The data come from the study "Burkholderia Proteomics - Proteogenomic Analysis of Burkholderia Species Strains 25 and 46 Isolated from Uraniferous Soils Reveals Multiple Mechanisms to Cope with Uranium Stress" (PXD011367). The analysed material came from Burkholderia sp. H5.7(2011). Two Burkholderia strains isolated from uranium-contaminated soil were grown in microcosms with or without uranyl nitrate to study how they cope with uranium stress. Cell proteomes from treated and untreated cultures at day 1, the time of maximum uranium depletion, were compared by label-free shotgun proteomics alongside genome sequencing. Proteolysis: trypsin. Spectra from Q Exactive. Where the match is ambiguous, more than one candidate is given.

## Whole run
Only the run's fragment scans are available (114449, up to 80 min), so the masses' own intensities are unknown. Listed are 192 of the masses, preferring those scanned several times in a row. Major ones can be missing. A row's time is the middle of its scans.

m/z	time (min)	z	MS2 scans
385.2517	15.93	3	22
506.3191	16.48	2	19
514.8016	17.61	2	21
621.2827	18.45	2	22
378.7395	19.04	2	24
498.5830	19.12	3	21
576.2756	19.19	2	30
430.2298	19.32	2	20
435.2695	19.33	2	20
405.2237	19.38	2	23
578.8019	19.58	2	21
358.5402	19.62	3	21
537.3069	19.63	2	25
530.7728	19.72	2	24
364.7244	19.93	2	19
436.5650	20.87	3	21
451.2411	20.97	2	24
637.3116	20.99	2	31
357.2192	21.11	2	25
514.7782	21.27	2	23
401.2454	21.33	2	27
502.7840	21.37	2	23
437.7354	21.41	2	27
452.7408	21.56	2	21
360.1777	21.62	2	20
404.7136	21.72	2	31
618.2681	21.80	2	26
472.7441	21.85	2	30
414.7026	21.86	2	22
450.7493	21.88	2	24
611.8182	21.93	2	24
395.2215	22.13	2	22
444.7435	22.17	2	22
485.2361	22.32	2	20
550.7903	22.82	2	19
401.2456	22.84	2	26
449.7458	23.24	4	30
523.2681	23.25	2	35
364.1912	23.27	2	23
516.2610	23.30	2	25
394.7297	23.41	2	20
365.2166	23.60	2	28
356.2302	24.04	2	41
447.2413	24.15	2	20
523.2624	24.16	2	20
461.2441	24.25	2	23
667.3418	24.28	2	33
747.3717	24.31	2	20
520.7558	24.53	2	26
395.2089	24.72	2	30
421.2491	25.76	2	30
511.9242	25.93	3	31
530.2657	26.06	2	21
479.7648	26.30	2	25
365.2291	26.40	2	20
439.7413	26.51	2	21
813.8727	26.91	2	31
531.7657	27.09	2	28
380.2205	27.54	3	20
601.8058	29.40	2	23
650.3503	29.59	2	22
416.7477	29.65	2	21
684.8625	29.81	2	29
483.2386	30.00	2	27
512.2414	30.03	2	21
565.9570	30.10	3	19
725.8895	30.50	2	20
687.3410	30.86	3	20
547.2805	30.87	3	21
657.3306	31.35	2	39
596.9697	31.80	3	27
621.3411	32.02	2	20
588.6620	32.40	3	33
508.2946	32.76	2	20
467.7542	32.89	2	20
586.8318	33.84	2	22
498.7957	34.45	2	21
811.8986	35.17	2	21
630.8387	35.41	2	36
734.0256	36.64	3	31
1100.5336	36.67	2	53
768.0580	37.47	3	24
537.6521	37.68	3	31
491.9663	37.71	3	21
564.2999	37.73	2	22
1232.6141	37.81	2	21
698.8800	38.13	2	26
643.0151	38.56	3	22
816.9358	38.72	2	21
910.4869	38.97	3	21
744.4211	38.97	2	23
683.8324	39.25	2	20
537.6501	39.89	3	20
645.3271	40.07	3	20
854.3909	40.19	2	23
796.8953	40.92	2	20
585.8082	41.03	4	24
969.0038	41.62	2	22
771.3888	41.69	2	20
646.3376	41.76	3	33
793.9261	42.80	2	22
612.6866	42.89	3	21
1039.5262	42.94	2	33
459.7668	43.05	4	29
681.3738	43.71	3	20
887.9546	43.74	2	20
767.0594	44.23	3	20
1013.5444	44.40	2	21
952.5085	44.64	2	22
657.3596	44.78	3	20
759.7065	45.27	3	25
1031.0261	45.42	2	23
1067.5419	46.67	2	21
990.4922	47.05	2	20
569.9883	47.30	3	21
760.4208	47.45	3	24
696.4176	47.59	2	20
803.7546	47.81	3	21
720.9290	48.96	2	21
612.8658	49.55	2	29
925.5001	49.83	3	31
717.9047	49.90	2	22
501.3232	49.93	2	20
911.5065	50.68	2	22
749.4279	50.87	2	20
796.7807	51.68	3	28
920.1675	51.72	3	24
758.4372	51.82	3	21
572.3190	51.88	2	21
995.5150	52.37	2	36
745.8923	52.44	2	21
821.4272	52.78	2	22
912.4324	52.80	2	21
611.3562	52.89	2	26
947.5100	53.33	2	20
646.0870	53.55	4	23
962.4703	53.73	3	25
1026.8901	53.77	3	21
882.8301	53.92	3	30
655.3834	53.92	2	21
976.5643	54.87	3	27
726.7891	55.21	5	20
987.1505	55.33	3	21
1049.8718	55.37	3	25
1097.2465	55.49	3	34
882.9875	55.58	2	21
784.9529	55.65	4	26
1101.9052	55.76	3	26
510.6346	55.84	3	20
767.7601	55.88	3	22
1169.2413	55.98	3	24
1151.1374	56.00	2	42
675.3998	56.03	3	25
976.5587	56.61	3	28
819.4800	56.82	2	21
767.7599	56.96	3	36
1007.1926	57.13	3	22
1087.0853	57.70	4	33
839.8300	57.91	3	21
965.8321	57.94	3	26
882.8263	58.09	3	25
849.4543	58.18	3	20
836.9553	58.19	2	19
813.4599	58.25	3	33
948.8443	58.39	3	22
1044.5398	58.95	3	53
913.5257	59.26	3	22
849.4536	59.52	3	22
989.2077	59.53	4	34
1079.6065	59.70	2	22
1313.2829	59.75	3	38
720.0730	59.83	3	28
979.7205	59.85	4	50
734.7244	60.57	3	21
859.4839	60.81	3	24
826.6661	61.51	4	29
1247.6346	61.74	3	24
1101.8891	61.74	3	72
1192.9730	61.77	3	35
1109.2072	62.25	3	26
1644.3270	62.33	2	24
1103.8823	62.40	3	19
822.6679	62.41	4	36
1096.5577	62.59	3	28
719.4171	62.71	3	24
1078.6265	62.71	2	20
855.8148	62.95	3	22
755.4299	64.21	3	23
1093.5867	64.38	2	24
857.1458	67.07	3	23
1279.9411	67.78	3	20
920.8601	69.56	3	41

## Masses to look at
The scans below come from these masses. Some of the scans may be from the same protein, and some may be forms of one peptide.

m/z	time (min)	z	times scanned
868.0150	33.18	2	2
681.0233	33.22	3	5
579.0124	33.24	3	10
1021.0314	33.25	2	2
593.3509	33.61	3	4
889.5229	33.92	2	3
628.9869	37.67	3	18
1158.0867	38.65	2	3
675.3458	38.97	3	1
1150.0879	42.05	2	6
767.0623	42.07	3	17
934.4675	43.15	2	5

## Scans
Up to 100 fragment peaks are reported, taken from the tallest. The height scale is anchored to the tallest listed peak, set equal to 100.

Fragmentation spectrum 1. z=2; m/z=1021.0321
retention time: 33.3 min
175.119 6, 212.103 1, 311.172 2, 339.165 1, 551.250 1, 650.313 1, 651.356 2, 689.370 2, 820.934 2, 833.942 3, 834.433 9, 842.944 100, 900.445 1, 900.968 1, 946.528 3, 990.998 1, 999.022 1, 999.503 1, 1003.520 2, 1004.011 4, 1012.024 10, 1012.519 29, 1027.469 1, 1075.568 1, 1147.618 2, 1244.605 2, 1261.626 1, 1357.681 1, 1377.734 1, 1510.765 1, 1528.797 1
Rank 1: QIDPNVIGEEHYTITRR (fairly confident)
From: a variant or close relative of ATP synthase subunit beta (atpD, P42468, Burkholderia cepacia)
Annotated peaks:
* 175.119 = y1
* 212.103 = int. PN
* 311.172 = int. PNV
* 339.165 = b3-H2O
* 551.250 = b5-NH3
* 650.313 = b6-NH3
* 833.942 = y14-H2O++
* 834.433 = y14-NH3++
* 842.944 = y14++
* 900.445 = y15++
* 946.528 = y7
* 1012.024 = precursor-H2O++
* 1012.519 = precursor-NH3++
* 1075.568 = y8
* 1244.605 = y10-NH3
* 1261.626 = y10
* 1357.681 = y11-NH3

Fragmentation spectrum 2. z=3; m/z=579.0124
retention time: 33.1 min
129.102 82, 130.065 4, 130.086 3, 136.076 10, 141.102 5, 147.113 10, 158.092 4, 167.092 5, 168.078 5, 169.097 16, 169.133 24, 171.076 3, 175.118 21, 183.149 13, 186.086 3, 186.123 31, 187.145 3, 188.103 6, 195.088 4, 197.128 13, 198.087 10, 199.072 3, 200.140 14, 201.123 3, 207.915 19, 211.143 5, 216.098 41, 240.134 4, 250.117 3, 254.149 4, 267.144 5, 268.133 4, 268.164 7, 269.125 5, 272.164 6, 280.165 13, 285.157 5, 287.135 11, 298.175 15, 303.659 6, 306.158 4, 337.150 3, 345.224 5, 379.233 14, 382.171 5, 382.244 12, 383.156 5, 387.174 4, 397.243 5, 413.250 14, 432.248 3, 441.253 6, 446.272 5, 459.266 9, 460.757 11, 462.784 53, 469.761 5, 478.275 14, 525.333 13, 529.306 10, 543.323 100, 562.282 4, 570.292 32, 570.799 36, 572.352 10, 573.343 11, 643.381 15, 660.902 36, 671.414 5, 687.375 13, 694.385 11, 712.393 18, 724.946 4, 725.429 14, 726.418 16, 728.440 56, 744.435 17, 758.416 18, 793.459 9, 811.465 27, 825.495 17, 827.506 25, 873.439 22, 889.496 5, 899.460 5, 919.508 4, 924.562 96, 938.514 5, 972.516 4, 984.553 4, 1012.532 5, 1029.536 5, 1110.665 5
Rank 1: NTAKPISVPVGKPTLGR (confident)
From: a variant or close relative of ATP synthase subunit beta (atpD, P42468, Burkholderia cepacia)
Annotated peaks:
* 158.092 = y1-NH3
* 169.133 = int. VP-CO
* 175.118 = y1
* 183.149 = int. PI-CO
* 186.123 = int. GK
* 188.103 = a2
* 197.128 = int. VP
* 198.087 = b2-H2O
* 199.072 = b2-NH3
* 200.140 = int. AK
* 201.123 = int. IS
* 211.143 = int. PI
* 216.098 = b2
* 254.149 = int. PVG
* 269.125 = b3-H2O
* 272.164 = y5++
* 280.165 = int. PIS-H2O
* 287.135 = b3
* 298.175 = int. PIS
* 345.224 = y3
* 382.244 = int. PVGK
* 397.243 = int. PISV
* 446.272 = y4
* 462.784 = y9++
* 543.323 = y5
* 573.343 = precursor-NH3+++
* 660.902 = y13++
* 671.414 = y6
* 694.385 = b7-H2O
* 712.393 = b7
* 724.946 = y14++
* 728.440 = y7
* 793.459 = b8-H2O
* 811.465 = b8
* 827.506 = y8
* 924.562 = y9
* 1110.665 = y11
Likely co-fragmented peptide: QGVDADINGLR [z=2] - b2 186.086, b3 285.157, y4 459.266, y5 572.352, y6 687.375, y7 758.416, y8 873.439, y10 1029.536

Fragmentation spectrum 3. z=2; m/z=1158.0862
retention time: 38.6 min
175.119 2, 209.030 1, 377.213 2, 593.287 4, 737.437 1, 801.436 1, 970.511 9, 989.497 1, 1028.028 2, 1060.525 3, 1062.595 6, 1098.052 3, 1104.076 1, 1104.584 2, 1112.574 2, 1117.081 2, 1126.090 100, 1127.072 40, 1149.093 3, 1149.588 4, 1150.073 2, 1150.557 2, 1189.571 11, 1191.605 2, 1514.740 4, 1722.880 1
Rank 1: IM[Oxidation]DVLGRPIDEAGPIESETTR (fairly confident)
From: a variant or close relative of ATP synthase subunit beta (atpD, P42468, Burkholderia cepacia)
Annotated peaks:
* 175.119 = y1
* 377.213 = y3
* 593.287 = y5
* 737.437 = b7-CH4SO
* 801.436 = b7
* 970.511 = y18++
* 989.497 = y9
* 1028.028 = y19++
* 1060.525 = y10
* 1062.595 = b10-CH4SO
* 1126.090 = precursor-CH4SO++
* 1149.093 = precursor-H2O++
* 1149.588 = precursor-NH3++
* 1189.571 = y11
* 1514.740 = y14
* 1722.880 = b16

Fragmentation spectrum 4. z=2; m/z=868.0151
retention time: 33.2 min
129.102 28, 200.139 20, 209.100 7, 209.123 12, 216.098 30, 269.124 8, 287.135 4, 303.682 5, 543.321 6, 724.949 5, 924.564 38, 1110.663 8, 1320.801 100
Same neutral mass as scan 2, at another charge and at about the same time. Shared peaks include that scan's b2, b3, y5, y9, y11 and y14++.
Rank 1: NTAKPISVPVGKPTLGR (fairly confident)
From: a variant or close relative of ATP synthase subunit beta (atpD, P42468, Burkholderia cepacia)
Annotated peaks:
* 200.139 = int. AK
* 216.098 = b2
* 269.124 = b3-H2O
* 287.135 = b3
* 543.321 = y5
* 724.949 = y14++
* 924.564 = y9
* 1110.663 = y11
* 1320.801 = y13

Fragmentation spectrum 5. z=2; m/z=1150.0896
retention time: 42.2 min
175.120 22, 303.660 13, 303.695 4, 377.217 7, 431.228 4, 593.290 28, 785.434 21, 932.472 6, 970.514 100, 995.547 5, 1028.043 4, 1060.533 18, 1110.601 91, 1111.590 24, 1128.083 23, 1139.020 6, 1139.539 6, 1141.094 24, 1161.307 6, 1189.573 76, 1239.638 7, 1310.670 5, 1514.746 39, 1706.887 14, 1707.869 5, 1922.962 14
Against scan 3, the neutral mass is about 15.99 Da lighter. Shared peaks include that scan's y1, y3, y5, y10, y11, y14 and y18++. Moved by the same mass: scan 3's b7 to 785.434, b16 to 1706.887.
Rank 1: IMDVLGRPIDEAGPIESETTR (fairly confident)
From: a variant or close relative of ATP synthase subunit beta (atpD, P42468, Burkholderia cepacia)
Annotated peaks:
* 175.120 = y1
* 377.217 = y3
* 593.290 = y5
* 785.434 = b7
* 932.472 = y8
* 970.514 = y18++
* 1060.533 = y10
* 1110.601 = b10
* 1141.094 = precursor-H2O++
* 1189.573 = y11
* 1239.638 = b11
* 1310.670 = b12
* 1514.746 = y14
* 1706.887 = b16
* 1922.962 = b18

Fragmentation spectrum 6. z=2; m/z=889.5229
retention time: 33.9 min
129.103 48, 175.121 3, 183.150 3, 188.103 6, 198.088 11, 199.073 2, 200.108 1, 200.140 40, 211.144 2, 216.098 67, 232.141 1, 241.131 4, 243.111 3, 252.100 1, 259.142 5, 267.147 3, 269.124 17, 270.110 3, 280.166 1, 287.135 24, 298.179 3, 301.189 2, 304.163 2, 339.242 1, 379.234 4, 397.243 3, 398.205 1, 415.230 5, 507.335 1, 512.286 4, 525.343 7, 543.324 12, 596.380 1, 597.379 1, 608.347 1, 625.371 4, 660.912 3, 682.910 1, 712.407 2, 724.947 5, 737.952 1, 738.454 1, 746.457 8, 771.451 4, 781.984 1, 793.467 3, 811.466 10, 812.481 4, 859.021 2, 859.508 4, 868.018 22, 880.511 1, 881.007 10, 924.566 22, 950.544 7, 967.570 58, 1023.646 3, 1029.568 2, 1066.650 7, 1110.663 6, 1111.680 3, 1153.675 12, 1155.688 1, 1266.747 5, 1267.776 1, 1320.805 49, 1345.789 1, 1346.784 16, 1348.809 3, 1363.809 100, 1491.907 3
Rank 1: NTNKPISVPVGKPTLGR (confident)
From: a variant or close relative of ATP synthase subunit beta (atpD, P42468, Burkholderia cepacia)
Annotated peaks:
* 175.121 = y1
* 188.103 = a2
* 198.088 = b2-H2O
* 199.073 = b2-NH3
* 216.098 = b2
* 232.141 = y2
* 280.166 = int. PIS-H2O
* 298.179 = int. PIS
* 339.242 = int. KPI
* 397.243 = int. PISV
* 543.324 = y5
* 660.912 = y13++
* 724.947 = y14++
* 781.984 = y15++
* 793.467 = b16-H2O++
* 880.511 = precursor-H2O++
* 881.007 = precursor-NH3++
* 924.566 = y9
* 1023.646 = y10
* 1110.663 = y11
* 1320.805 = y13

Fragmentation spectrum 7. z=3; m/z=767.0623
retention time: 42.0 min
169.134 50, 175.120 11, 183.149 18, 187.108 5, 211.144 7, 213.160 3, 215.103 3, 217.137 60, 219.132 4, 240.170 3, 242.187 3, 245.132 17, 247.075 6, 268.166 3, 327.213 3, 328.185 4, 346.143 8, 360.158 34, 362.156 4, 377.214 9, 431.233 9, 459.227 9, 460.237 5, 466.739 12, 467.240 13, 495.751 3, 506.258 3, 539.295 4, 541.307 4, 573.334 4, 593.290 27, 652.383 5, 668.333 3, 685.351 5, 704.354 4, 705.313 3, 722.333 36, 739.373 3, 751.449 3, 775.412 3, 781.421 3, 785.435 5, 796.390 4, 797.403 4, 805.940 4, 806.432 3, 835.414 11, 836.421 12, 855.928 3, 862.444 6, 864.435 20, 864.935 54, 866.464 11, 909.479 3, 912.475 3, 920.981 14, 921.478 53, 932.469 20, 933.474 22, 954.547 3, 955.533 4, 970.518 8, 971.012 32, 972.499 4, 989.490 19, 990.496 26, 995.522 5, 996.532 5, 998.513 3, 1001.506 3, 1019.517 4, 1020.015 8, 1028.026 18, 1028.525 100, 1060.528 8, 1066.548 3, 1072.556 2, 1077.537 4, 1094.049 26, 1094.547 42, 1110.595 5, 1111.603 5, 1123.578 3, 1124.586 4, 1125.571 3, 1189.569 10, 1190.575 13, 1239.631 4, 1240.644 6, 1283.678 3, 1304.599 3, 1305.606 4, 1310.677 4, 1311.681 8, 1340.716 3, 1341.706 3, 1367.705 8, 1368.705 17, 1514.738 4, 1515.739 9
The same neutral mass as scan 5, in a different charge state and at about the same time. The peaks in common include that scan's y1, y3, y5, y8, y10, y11, y14 and y18++.
Rank 1: IMDVLGRPIDEAGPIESETTR (confident)
From: a variant or close relative of ATP synthase subunit beta (atpD, P42468, Burkholderia cepacia)
Annotated peaks:
* 175.120 = y1
* 217.137 = a2
* 245.132 = b2
* 268.166 = int. GPI
* 327.213 = int. LGR
* 328.185 = int. DVL
* 346.143 = int. MDV
* 360.158 = b3
* 377.214 = y3
* 431.233 = a4
* 459.227 = b4
* 466.739 = y8++
* 467.240 = y8++ isotope
* 506.258 = y4
* 593.290 = y5
* 705.313 = y6-NH3
* 722.333 = y6
* 785.435 = b7
* 835.414 = y7
* 836.421 = y7 isotope
* 855.928 = y16-NH3++
* 864.435 = y16++
* 920.981 = y17++
* 932.469 = y8
* 933.474 = y8 isotope
* 970.518 = y18++
* 989.490 = y9
* 1019.517 = y19-NH3++
* 1020.015 = y19-NH3++ isotope
* 1028.026 = y19++
* 1060.528 = y10
* 1110.595 = b10
* 1111.603 = b10 isotope
* 1189.569 = y11
* 1190.575 = y11 isotope
* 1239.631 = b11
* 1240.644 = b11 isotope
* 1304.599 = y12
* 1305.606 = y12 isotope
* 1310.677 = b12
* 1367.705 = b13
* 1514.738 = y14

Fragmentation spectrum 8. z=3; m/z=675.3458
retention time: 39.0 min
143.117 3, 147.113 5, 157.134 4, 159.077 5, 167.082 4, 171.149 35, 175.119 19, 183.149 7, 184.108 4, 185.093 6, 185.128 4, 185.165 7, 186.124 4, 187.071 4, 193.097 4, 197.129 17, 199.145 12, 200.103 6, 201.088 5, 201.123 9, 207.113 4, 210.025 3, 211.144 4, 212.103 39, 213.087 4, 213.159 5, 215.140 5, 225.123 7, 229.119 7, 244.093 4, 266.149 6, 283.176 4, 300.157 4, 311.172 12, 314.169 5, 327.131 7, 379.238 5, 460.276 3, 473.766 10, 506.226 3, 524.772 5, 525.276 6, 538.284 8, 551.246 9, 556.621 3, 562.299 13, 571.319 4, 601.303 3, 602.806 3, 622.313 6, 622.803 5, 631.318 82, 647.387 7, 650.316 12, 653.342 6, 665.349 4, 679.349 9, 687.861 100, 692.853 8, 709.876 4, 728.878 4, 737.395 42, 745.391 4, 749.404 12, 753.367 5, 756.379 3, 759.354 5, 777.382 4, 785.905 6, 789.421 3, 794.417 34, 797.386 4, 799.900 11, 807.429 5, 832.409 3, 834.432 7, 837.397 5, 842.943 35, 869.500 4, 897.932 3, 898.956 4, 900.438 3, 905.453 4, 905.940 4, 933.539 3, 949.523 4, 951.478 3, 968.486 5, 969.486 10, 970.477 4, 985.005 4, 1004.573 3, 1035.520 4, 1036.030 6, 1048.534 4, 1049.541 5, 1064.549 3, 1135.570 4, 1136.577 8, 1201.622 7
Rank 1: [Gln->pyro-Glu]-QIDPNVIGEEHYTITRR (confident)
From: a variant or close relative of ATP synthase subunit beta (atpD, P42468, Burkholderia cepacia)
Annotated peaks:
* 159.077 = int. GE-CO
* 175.119 = y1
* 184.108 = int. PN-CO
* 185.093 = int. DP-CO
* 185.165 = int. VI-CO
* 187.071 = int. GE
* 197.129 = a2
* 201.123 = int. ID-CO
* 207.113 = b2-H2O
* 212.103 = int. PN
* 213.087 = int. DP
* 213.159 = int. VI
* 215.140 = int. TI
* 225.123 = b2
* 229.119 = int. ID
* 300.157 = int. IGE
* 311.172 = int. PNV
* 327.131 = int. DPN
* 473.766 = y7++
* 538.284 = y8++
* 551.246 = b5
* 562.299 = y14+++
* 602.806 = y9++
* 622.313 = y10-H2O++
* 622.803 = y10-NH3++
* 631.318 = y10++
* 650.316 = b6
* 679.349 = y11-NH3++
* 687.861 = y11++
* 728.878 = y12-NH3++
* 737.395 = y12++
* 745.391 = b7-H2O
* 785.905 = y13-NH3++
* 794.417 = y13++
* 834.432 = y14-NH3++
* 842.943 = y14++

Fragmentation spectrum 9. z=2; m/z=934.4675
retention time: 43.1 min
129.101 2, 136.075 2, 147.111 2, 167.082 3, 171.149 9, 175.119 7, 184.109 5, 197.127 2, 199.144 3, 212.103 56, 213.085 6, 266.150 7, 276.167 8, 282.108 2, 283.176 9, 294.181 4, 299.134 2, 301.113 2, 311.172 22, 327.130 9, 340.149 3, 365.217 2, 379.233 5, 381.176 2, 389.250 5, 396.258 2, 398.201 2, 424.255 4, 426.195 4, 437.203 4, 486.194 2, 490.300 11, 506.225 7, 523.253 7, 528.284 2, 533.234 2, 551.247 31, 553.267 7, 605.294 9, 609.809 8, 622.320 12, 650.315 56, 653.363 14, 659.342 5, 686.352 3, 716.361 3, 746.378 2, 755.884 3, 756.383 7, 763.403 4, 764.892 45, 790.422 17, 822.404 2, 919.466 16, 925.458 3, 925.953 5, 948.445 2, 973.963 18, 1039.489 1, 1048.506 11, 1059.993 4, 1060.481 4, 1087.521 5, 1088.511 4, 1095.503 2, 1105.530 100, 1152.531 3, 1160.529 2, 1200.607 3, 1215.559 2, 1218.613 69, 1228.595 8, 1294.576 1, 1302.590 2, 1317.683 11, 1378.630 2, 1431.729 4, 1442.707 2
Against scan 8, the neutral mass is about 156.10 Da lighter. Shared peaks include that scan's b5, b6 and y1. Shifted by that mass, divided by the ion's charge: that scan's y10++ to 553.267 (y9++ here), y11++ to 609.809 (y10++ here), y12++ to 659.342 (y11++ here), y13++ to 716.361 (y12++ here), y14++ to 764.892 (y13++ here).
Rank 1: [Gln->pyro-Glu]-QIDPNVIGEEHYTITR (confident)
From: a variant or close relative of ATP synthase subunit beta (atpD, P42468, Burkholderia cepacia)
Annotated peaks:
* 136.075 = Y immonium
* 175.119 = y1
* 184.109 = int. PN-CO
* 197.127 = a2
* 212.103 = int. PN
* 213.085 = int. DP
* 276.167 = y2
* 311.172 = int. PNV
* 327.130 = int. DPN
* 340.149 = b3
* 389.250 = y3
* 424.255 = int. PNVI
* 437.203 = b4
* 490.300 = y4
* 523.253 = a5
* 533.234 = b5-H2O
* 551.247 = b5
* 553.267 = y9++
* 609.809 = y10++
* 622.320 = a6
* 650.315 = b6
* 653.363 = y5
* 659.342 = y11++
* 716.361 = y12++
* 746.378 = b7-NH3
* 755.884 = y13-H2O++
* 756.383 = y13-NH3++
* 763.403 = b7
* 764.892 = y13++
* 790.422 = y6
* 822.404 = y14++
* 919.466 = y7
* 925.458 = precursor-H2O++
* 925.953 = precursor-NH3++
* 1048.506 = y8
* 1087.521 = y9-H2O
* 1088.511 = y9-NH3
* 1105.530 = y9
* 1200.607 = y10-H2O
* 1215.559 = b11
* 1218.613 = y10
* 1317.683 = y11
* 1378.630 = b12
* 1431.729 = y12

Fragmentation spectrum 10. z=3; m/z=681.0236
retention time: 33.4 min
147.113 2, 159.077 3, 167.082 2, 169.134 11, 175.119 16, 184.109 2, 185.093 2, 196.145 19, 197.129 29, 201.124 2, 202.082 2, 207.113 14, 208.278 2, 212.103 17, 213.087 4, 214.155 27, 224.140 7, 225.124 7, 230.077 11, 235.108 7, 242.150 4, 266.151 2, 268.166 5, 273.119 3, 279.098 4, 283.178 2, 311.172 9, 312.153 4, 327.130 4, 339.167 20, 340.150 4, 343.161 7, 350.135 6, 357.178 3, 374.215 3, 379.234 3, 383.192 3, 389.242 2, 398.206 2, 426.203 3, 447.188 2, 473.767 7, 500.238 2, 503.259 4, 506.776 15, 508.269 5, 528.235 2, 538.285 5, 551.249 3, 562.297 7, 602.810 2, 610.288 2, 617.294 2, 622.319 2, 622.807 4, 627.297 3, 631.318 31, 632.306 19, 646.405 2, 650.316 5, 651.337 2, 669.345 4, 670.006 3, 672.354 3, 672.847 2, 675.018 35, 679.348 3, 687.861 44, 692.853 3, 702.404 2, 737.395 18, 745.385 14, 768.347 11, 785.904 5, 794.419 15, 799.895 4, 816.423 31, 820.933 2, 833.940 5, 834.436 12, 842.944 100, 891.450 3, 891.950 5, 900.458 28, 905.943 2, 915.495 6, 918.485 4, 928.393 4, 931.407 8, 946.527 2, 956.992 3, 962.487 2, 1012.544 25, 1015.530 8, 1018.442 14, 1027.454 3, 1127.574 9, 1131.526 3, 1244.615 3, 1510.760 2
The same neutral mass as scan 1, in a different charge state and at about the same time. The peaks in common include that scan's y1, y7, y14++ and y15++.
Rank 1: QIDPNVIGEEHYTITRR (confident)
From: a variant or close relative of ATP synthase subunit beta (atpD, P42468, Burkholderia cepacia)
Annotated peaks:
* 175.119 = y1
* 184.109 = int. PN-CO
* 185.093 = int. DP-CO
* 212.103 = int. PN
* 213.087 = int. DP
* 214.155 = a2
* 224.140 = b2-H2O
* 225.124 = b2-NH3
* 242.150 = b2
* 311.172 = int. PNV
* 327.130 = int. DPN
* 339.167 = b3-H2O
* 340.150 = b3-NH3
* 357.178 = b3
* 426.203 = int. DPNV
* 473.767 = y7++
* 538.285 = y8++
* 551.249 = b5-NH3
* 562.297 = y14+++
* 602.810 = y9++
* 622.319 = y10-H2O++
* 622.807 = y10-NH3++
* 631.318 = y10++
* 646.405 = y5
* 650.316 = b6-NH3
* 675.018 = precursor-H2O+++
* 679.348 = y11-NH3++
* 687.861 = y11++
* 737.395 = y12++
* 785.904 = y13-NH3++
* 794.419 = y13++
* 833.940 = y14-H2O++
* 834.436 = y14-NH3++
* 842.944 = y14++
* 891.450 = y15-H2O++
* 891.950 = y15-NH3++
* 900.458 = y15++
* 946.527 = y7
* 956.992 = y16++
* 1244.615 = y10-NH3

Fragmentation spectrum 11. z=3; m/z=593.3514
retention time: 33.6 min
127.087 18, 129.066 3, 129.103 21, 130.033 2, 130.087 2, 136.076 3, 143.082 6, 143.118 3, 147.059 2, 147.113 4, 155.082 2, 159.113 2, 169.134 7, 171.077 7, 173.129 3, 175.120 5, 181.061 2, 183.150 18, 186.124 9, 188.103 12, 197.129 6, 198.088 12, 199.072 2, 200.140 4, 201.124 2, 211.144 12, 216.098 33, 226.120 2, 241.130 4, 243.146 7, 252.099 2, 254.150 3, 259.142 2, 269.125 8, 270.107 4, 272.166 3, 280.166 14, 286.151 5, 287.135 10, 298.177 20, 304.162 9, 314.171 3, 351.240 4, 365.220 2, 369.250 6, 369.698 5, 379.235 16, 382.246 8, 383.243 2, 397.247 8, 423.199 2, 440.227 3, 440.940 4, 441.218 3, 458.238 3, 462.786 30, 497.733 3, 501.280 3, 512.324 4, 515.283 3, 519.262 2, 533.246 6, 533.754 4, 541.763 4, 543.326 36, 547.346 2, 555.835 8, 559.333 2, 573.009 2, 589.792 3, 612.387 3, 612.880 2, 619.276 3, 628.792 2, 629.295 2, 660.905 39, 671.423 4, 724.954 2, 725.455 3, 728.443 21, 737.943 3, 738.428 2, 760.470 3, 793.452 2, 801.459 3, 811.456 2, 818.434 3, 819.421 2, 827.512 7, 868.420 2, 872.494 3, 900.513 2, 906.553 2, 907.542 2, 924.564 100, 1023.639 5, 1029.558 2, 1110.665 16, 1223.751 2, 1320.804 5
Same neutral mass as scan 6, at another charge and at about the same time. The peaks in common include that scan's y1, y5, y9, y10, y11, y13, y13++ and y14++.
Rank 1: NTNKPISVPVGKPTLGR (confident)
From: a variant or close relative of ATP synthase subunit beta (atpD, P42468, Burkholderia cepacia)
Annotated peaks:
* 169.134 = int. VP-CO
* 173.129 = int. IS-CO
* 175.120 = y1
* 183.150 = int. PI-CO
* 186.124 = int. GK
* 188.103 = a2
* 197.129 = int. VP
* 198.088 = b2-H2O
* 199.072 = b2-NH3
* 201.124 = int. IS
* 211.144 = int. PI
* 216.098 = b2
* 243.146 = int. NK
* 254.150 = int. PVG
* 272.166 = y5++
* 280.166 = int. PIS-H2O
* 298.177 = int. PIS
* 369.698 = b7-NH3++
* 382.246 = int. PVGK
* 397.247 = int. PISV
* 440.227 = b4-H2O
* 458.238 = b4
* 462.786 = y9++
* 512.324 = y10++
* 543.326 = y5
* 555.835 = y11++
* 660.905 = y13++
* 671.423 = y6
* 724.954 = y14++
* 725.455 = y14++ isotope
* 728.443 = y7
* 793.452 = b16-H2O++
* 827.512 = y8
* 906.553 = y9-H2O
* 907.542 = y9-NH3
* 924.564 = y9
* 1023.639 = y10
* 1110.665 = y11
* 1223.751 = y12
* 1320.804 = y13

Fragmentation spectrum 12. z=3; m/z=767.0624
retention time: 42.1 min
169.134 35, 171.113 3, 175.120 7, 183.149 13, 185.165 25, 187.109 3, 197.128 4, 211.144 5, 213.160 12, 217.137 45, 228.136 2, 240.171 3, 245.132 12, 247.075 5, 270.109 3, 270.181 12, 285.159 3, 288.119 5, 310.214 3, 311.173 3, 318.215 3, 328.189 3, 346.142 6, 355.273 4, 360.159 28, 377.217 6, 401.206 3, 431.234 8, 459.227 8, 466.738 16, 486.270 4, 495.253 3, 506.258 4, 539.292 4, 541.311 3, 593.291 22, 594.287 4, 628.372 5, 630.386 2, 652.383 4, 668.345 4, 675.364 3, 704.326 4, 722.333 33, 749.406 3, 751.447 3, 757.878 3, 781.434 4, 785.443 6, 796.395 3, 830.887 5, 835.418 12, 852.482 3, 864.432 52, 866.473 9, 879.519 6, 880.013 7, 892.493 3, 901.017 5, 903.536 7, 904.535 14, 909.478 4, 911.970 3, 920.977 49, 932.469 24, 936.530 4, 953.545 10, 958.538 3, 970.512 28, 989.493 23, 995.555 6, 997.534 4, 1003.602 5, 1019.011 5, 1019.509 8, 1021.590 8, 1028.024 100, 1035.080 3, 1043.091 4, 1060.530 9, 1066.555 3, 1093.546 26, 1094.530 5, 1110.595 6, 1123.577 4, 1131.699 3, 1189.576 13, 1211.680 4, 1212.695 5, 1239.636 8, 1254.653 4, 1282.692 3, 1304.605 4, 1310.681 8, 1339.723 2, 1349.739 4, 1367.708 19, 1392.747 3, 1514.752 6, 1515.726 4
The same precursor as scan 7 and at about the same time. The peaks in common include scan 7's y10, y11, y12, y14, y16++, y17++, y18++ and y19++.
Rank 1: IMDVLGRPIDEAGPIESETTR (confident)
From: a variant or close relative of ATP synthase subunit beta (atpD, P42468, Burkholderia cepacia)
Annotated peaks:
* 171.113 = int. LG
* 175.120 = y1
* 183.149 = int. PI-CO
* 185.165 = int. VL-CO
* 211.144 = int. PI
* 213.160 = int. VL
* 217.137 = a2
* 245.132 = b2
* 247.075 = int. MD
* 270.181 = int. VLG
* 328.189 = int. DVL
* 346.142 = int. MDV
* 360.159 = b3
* 377.217 = y3
* 431.234 = a4
* 459.227 = b4
* 466.738 = y8++
* 495.253 = y9++
* 506.258 = y4
* 593.291 = y5
* 704.326 = y6-H2O
* 722.333 = y6
* 757.878 = y14++
* 785.443 = b7
* 835.418 = y7
* 864.432 = y16++
* 911.970 = y17-H2O++
* 920.977 = y17++
* 932.469 = y8
* 970.512 = y18++
* 989.493 = y9
* 1019.011 = y19-H2O++
* 1019.509 = y19-NH3++
* 1028.024 = y19++
* 1060.530 = y10
* 1093.546 = y20++
* 1110.595 = b10
* 1189.576 = y11
* 1239.636 = b11
* 1282.692 = a12
* 1304.605 = y12
* 1310.681 = b12
* 1367.708 = b13
* 1514.752 = y14

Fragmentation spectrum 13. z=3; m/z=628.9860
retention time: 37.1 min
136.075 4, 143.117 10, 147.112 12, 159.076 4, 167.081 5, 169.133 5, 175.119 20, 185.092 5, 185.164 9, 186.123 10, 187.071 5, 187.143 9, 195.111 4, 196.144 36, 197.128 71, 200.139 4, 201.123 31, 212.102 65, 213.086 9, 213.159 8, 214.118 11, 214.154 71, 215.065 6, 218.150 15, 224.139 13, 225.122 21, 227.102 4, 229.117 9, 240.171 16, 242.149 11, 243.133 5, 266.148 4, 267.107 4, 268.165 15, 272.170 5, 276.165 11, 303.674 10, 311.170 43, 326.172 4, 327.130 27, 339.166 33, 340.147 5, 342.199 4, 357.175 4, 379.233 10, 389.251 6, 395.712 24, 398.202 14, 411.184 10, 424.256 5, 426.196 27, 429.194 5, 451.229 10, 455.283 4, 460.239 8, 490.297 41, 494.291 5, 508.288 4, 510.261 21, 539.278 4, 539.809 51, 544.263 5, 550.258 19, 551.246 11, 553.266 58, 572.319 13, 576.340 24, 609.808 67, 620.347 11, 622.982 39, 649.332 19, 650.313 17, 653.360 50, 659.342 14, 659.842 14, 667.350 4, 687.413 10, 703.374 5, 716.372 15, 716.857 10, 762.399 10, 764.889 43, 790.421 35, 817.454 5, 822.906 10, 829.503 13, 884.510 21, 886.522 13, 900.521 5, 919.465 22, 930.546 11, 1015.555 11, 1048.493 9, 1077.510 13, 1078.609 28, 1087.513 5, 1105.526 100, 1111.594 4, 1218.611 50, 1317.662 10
Relative to scan 9, this peptide measures about 17.02 Da heavier. Shared peaks include that scan's y9, y9++, y10, y10++, y11, y11++, y12++ and y13++. Moved by the same mass: scan 9's b3 to 357.175.
Rank 1: QIDPNVIGEEHYTITR (confident)
From: a variant or close relative of ATP synthase subunit beta (atpD, P42468, Burkholderia cepacia)
Annotated peaks:
* 136.075 = Y immonium
* 159.076 = int. GE-CO
* 175.119 = y1
* 185.092 = int. DP-CO
* 185.164 = int. VI-CO
* 186.123 = y3-H2O++
* 187.071 = int. GE
* 201.123 = int. ID-CO
* 212.102 = int. PN
* 213.086 = int. DP
* 213.159 = int. VI
* 214.118 = int. NV
* 214.154 = a2
* 224.139 = b2-H2O
* 225.122 = b2-NH3
* 229.117 = int. ID
* 242.149 = b2
* 267.107 = int. EH
* 276.165 = y2
* 311.170 = int. PNV
* 326.172 = int. IDP
* 327.130 = int. DPN
* 339.166 = b3-H2O
* 340.147 = b3-NH3
* 357.175 = b3
* 389.251 = y3
* 395.712 = y6++
* 424.256 = int. PNVI
* 426.196 = int. DPNV
* 429.194 = int. IGEE
* 451.229 = y7-H2O++
* 460.239 = y7++
* 490.297 = y4
* 510.261 = y13+++
* 544.263 = y9-H2O++
* 550.258 = b5-H2O
* 551.246 = b5-NH3
* 553.266 = y9++
* 609.808 = y10++
* 622.982 = precursor-H2O+++
* 649.332 = b6-H2O
* 650.313 = b6-NH3
* 653.360 = y5
* 659.342 = y11++
* 659.842 = y11++ isotope
* 716.372 = y12++
* 764.889 = y13++
* 790.421 = y6
* 919.465 = y7
* 1048.493 = y8
* 1077.510 = b10-H2O
* 1087.513 = y9-H2O
* 1105.526 = y9
* 1218.611 = y10
* 1317.662 = y11

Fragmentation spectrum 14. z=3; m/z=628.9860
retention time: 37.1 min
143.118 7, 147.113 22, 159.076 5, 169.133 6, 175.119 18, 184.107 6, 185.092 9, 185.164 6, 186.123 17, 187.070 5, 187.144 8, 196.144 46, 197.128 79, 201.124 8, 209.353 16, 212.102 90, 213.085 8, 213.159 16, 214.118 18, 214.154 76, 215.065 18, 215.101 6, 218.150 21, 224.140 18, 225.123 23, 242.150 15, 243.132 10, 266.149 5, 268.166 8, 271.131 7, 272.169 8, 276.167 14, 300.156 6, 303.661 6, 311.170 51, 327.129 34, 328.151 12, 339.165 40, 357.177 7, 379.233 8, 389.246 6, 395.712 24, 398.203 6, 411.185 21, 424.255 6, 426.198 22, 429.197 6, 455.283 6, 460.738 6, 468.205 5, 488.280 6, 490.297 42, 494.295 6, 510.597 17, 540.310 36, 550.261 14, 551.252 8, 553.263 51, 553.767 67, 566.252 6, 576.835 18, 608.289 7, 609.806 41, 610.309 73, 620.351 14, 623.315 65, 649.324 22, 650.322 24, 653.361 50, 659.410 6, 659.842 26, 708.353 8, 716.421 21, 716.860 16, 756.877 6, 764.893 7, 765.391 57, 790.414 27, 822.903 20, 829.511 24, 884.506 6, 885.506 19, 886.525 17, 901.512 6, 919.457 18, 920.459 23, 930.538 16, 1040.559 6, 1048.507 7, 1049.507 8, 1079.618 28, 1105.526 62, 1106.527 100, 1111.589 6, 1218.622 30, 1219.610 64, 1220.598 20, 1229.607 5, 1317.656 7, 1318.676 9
The same precursor as scan 13 and at about the same time. Shared peaks include scan 13's y7, y8, y9, y9++, y10, y10++, y11 and y13++.
Rank 1: QIDPNVIGEEHYTITR (confident)
From: a variant or close relative of ATP synthase subunit beta (atpD, P42468, Burkholderia cepacia)
Annotated peaks:
* 175.119 = y1
* 186.123 = y3-H2O++
* 214.154 = a2
* 224.140 = b2-H2O
* 225.123 = b2-NH3
* 242.150 = b2
* 276.167 = y2
* 300.156 = int. IGE
* 311.170 = int. PNV
* 327.129 = int. DPN
* 339.165 = b3-H2O
* 357.177 = b3
* 389.246 = y3
* 395.712 = y6++
* 424.255 = int. PNVI
* 426.198 = int. DPNV
* 429.197 = int. IGEE
* 490.297 = y4
* 550.261 = b5-H2O
* 551.252 = b5-NH3
* 553.263 = y9++
* 553.767 = y9++ isotope
* 608.289 = b11-NH3++
* 609.806 = y10++
* 623.315 = precursor-NH3+++
* 649.324 = b6-H2O
* 650.322 = b6-NH3
* 653.361 = y5
* 764.893 = y13++
* 790.414 = y6
* 919.457 = y7
* 1048.507 = y8
* 1049.507 = y8 isotope
* 1105.526 = y9
* 1218.622 = y10
* 1317.656 = y11

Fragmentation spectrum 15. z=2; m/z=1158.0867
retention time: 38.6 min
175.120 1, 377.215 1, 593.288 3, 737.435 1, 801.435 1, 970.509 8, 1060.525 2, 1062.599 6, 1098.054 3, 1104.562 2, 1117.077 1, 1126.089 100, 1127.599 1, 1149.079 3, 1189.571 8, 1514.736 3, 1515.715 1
Same precursor as scan 3 and at about the same time. Shared peaks include scan 3's b7, y1, y3, y5, y10, y11, y14 and y18++.
Rank 1: IM[Oxidation]DVLGRPIDEAGPIESETTR (fairly confident)
From: a variant or close relative of ATP synthase subunit beta (atpD, P42468, Burkholderia cepacia)
Annotated peaks:
* 175.120 = y1
* 377.215 = y3
* 593.288 = y5
* 737.435 = b7-CH4SO
* 801.435 = b7
* 970.509 = y18++
* 1060.525 = y10
* 1062.599 = b10-CH4SO
* 1126.089 = precursor-CH4SO++
* 1149.079 = precursor-H2O++
* 1189.571 = y11
* 1514.736 = y14

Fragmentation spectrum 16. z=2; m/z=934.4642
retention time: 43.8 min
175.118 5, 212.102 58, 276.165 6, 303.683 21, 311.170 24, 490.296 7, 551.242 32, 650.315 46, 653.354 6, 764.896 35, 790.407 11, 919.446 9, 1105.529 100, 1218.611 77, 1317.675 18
Same precursor as scan 9. Shared peaks include that scan's y4, y5, y6, y7, y9, y10, y11 and y13++.
Rank 1: [Gln->pyro-Glu]-QIDPNVIGEEHYTITR (confident)
From: a variant or close relative of ATP synthase subunit beta (atpD, P42468, Burkholderia cepacia)
Annotated peaks:
* 175.118 = y1
* 212.102 = int. PN
* 276.165 = y2
* 311.170 = int. PNV
* 490.296 = y4
* 551.242 = b5
* 650.315 = b6
* 653.354 = y5
* 764.896 = y13++
* 790.407 = y6
* 919.446 = y7
* 1105.529 = y9
* 1218.611 = y10
* 1317.675 = y11

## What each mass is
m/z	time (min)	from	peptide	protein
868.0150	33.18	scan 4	NTAKPISVPVGKPTLGR	a variant or close relative of atpD
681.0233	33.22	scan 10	QIDPNVIGEEHYTITRR	a variant or close relative of atpD
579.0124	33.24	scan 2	NTAKPISVPVGKPTLGR	a variant or close relative of atpD
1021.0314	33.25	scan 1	QIDPNVIGEEHYTITRR	a variant or close relative of atpD
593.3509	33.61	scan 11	NTNKPISVPVGKPTLGR	a variant or close relative of atpD
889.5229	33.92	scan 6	NTNKPISVPVGKPTLGR	a variant or close relative of atpD
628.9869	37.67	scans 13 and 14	QIDPNVIGEEHYTITR	a variant or close relative of atpD
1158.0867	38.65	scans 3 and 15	IM[Oxidation]DVLGRPIDEAGPIESETTR	a variant or close relative of atpD
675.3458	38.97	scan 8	[Gln->pyro-Glu]-QIDPNVIGEEHYTITRR	a variant or close relative of atpD
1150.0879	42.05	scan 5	IMDVLGRPIDEAGPIESETTR	a variant or close relative of atpD
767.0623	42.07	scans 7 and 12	IMDVLGRPIDEAGPIESETTR	a variant or close relative of atpD
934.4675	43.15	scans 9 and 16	[Gln->pyro-Glu]-QIDPNVIGEEHYTITR	a variant or close relative of atpD

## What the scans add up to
- Scans 1, 2, 3, 4, 5, 6, 7, 8, 9, 10, 11, 12, 13, 14, 15 and 16: 5 peptides of ATP synthase subunit beta (atpD, P42468, Burkholderia cepacia) or of its close relatives.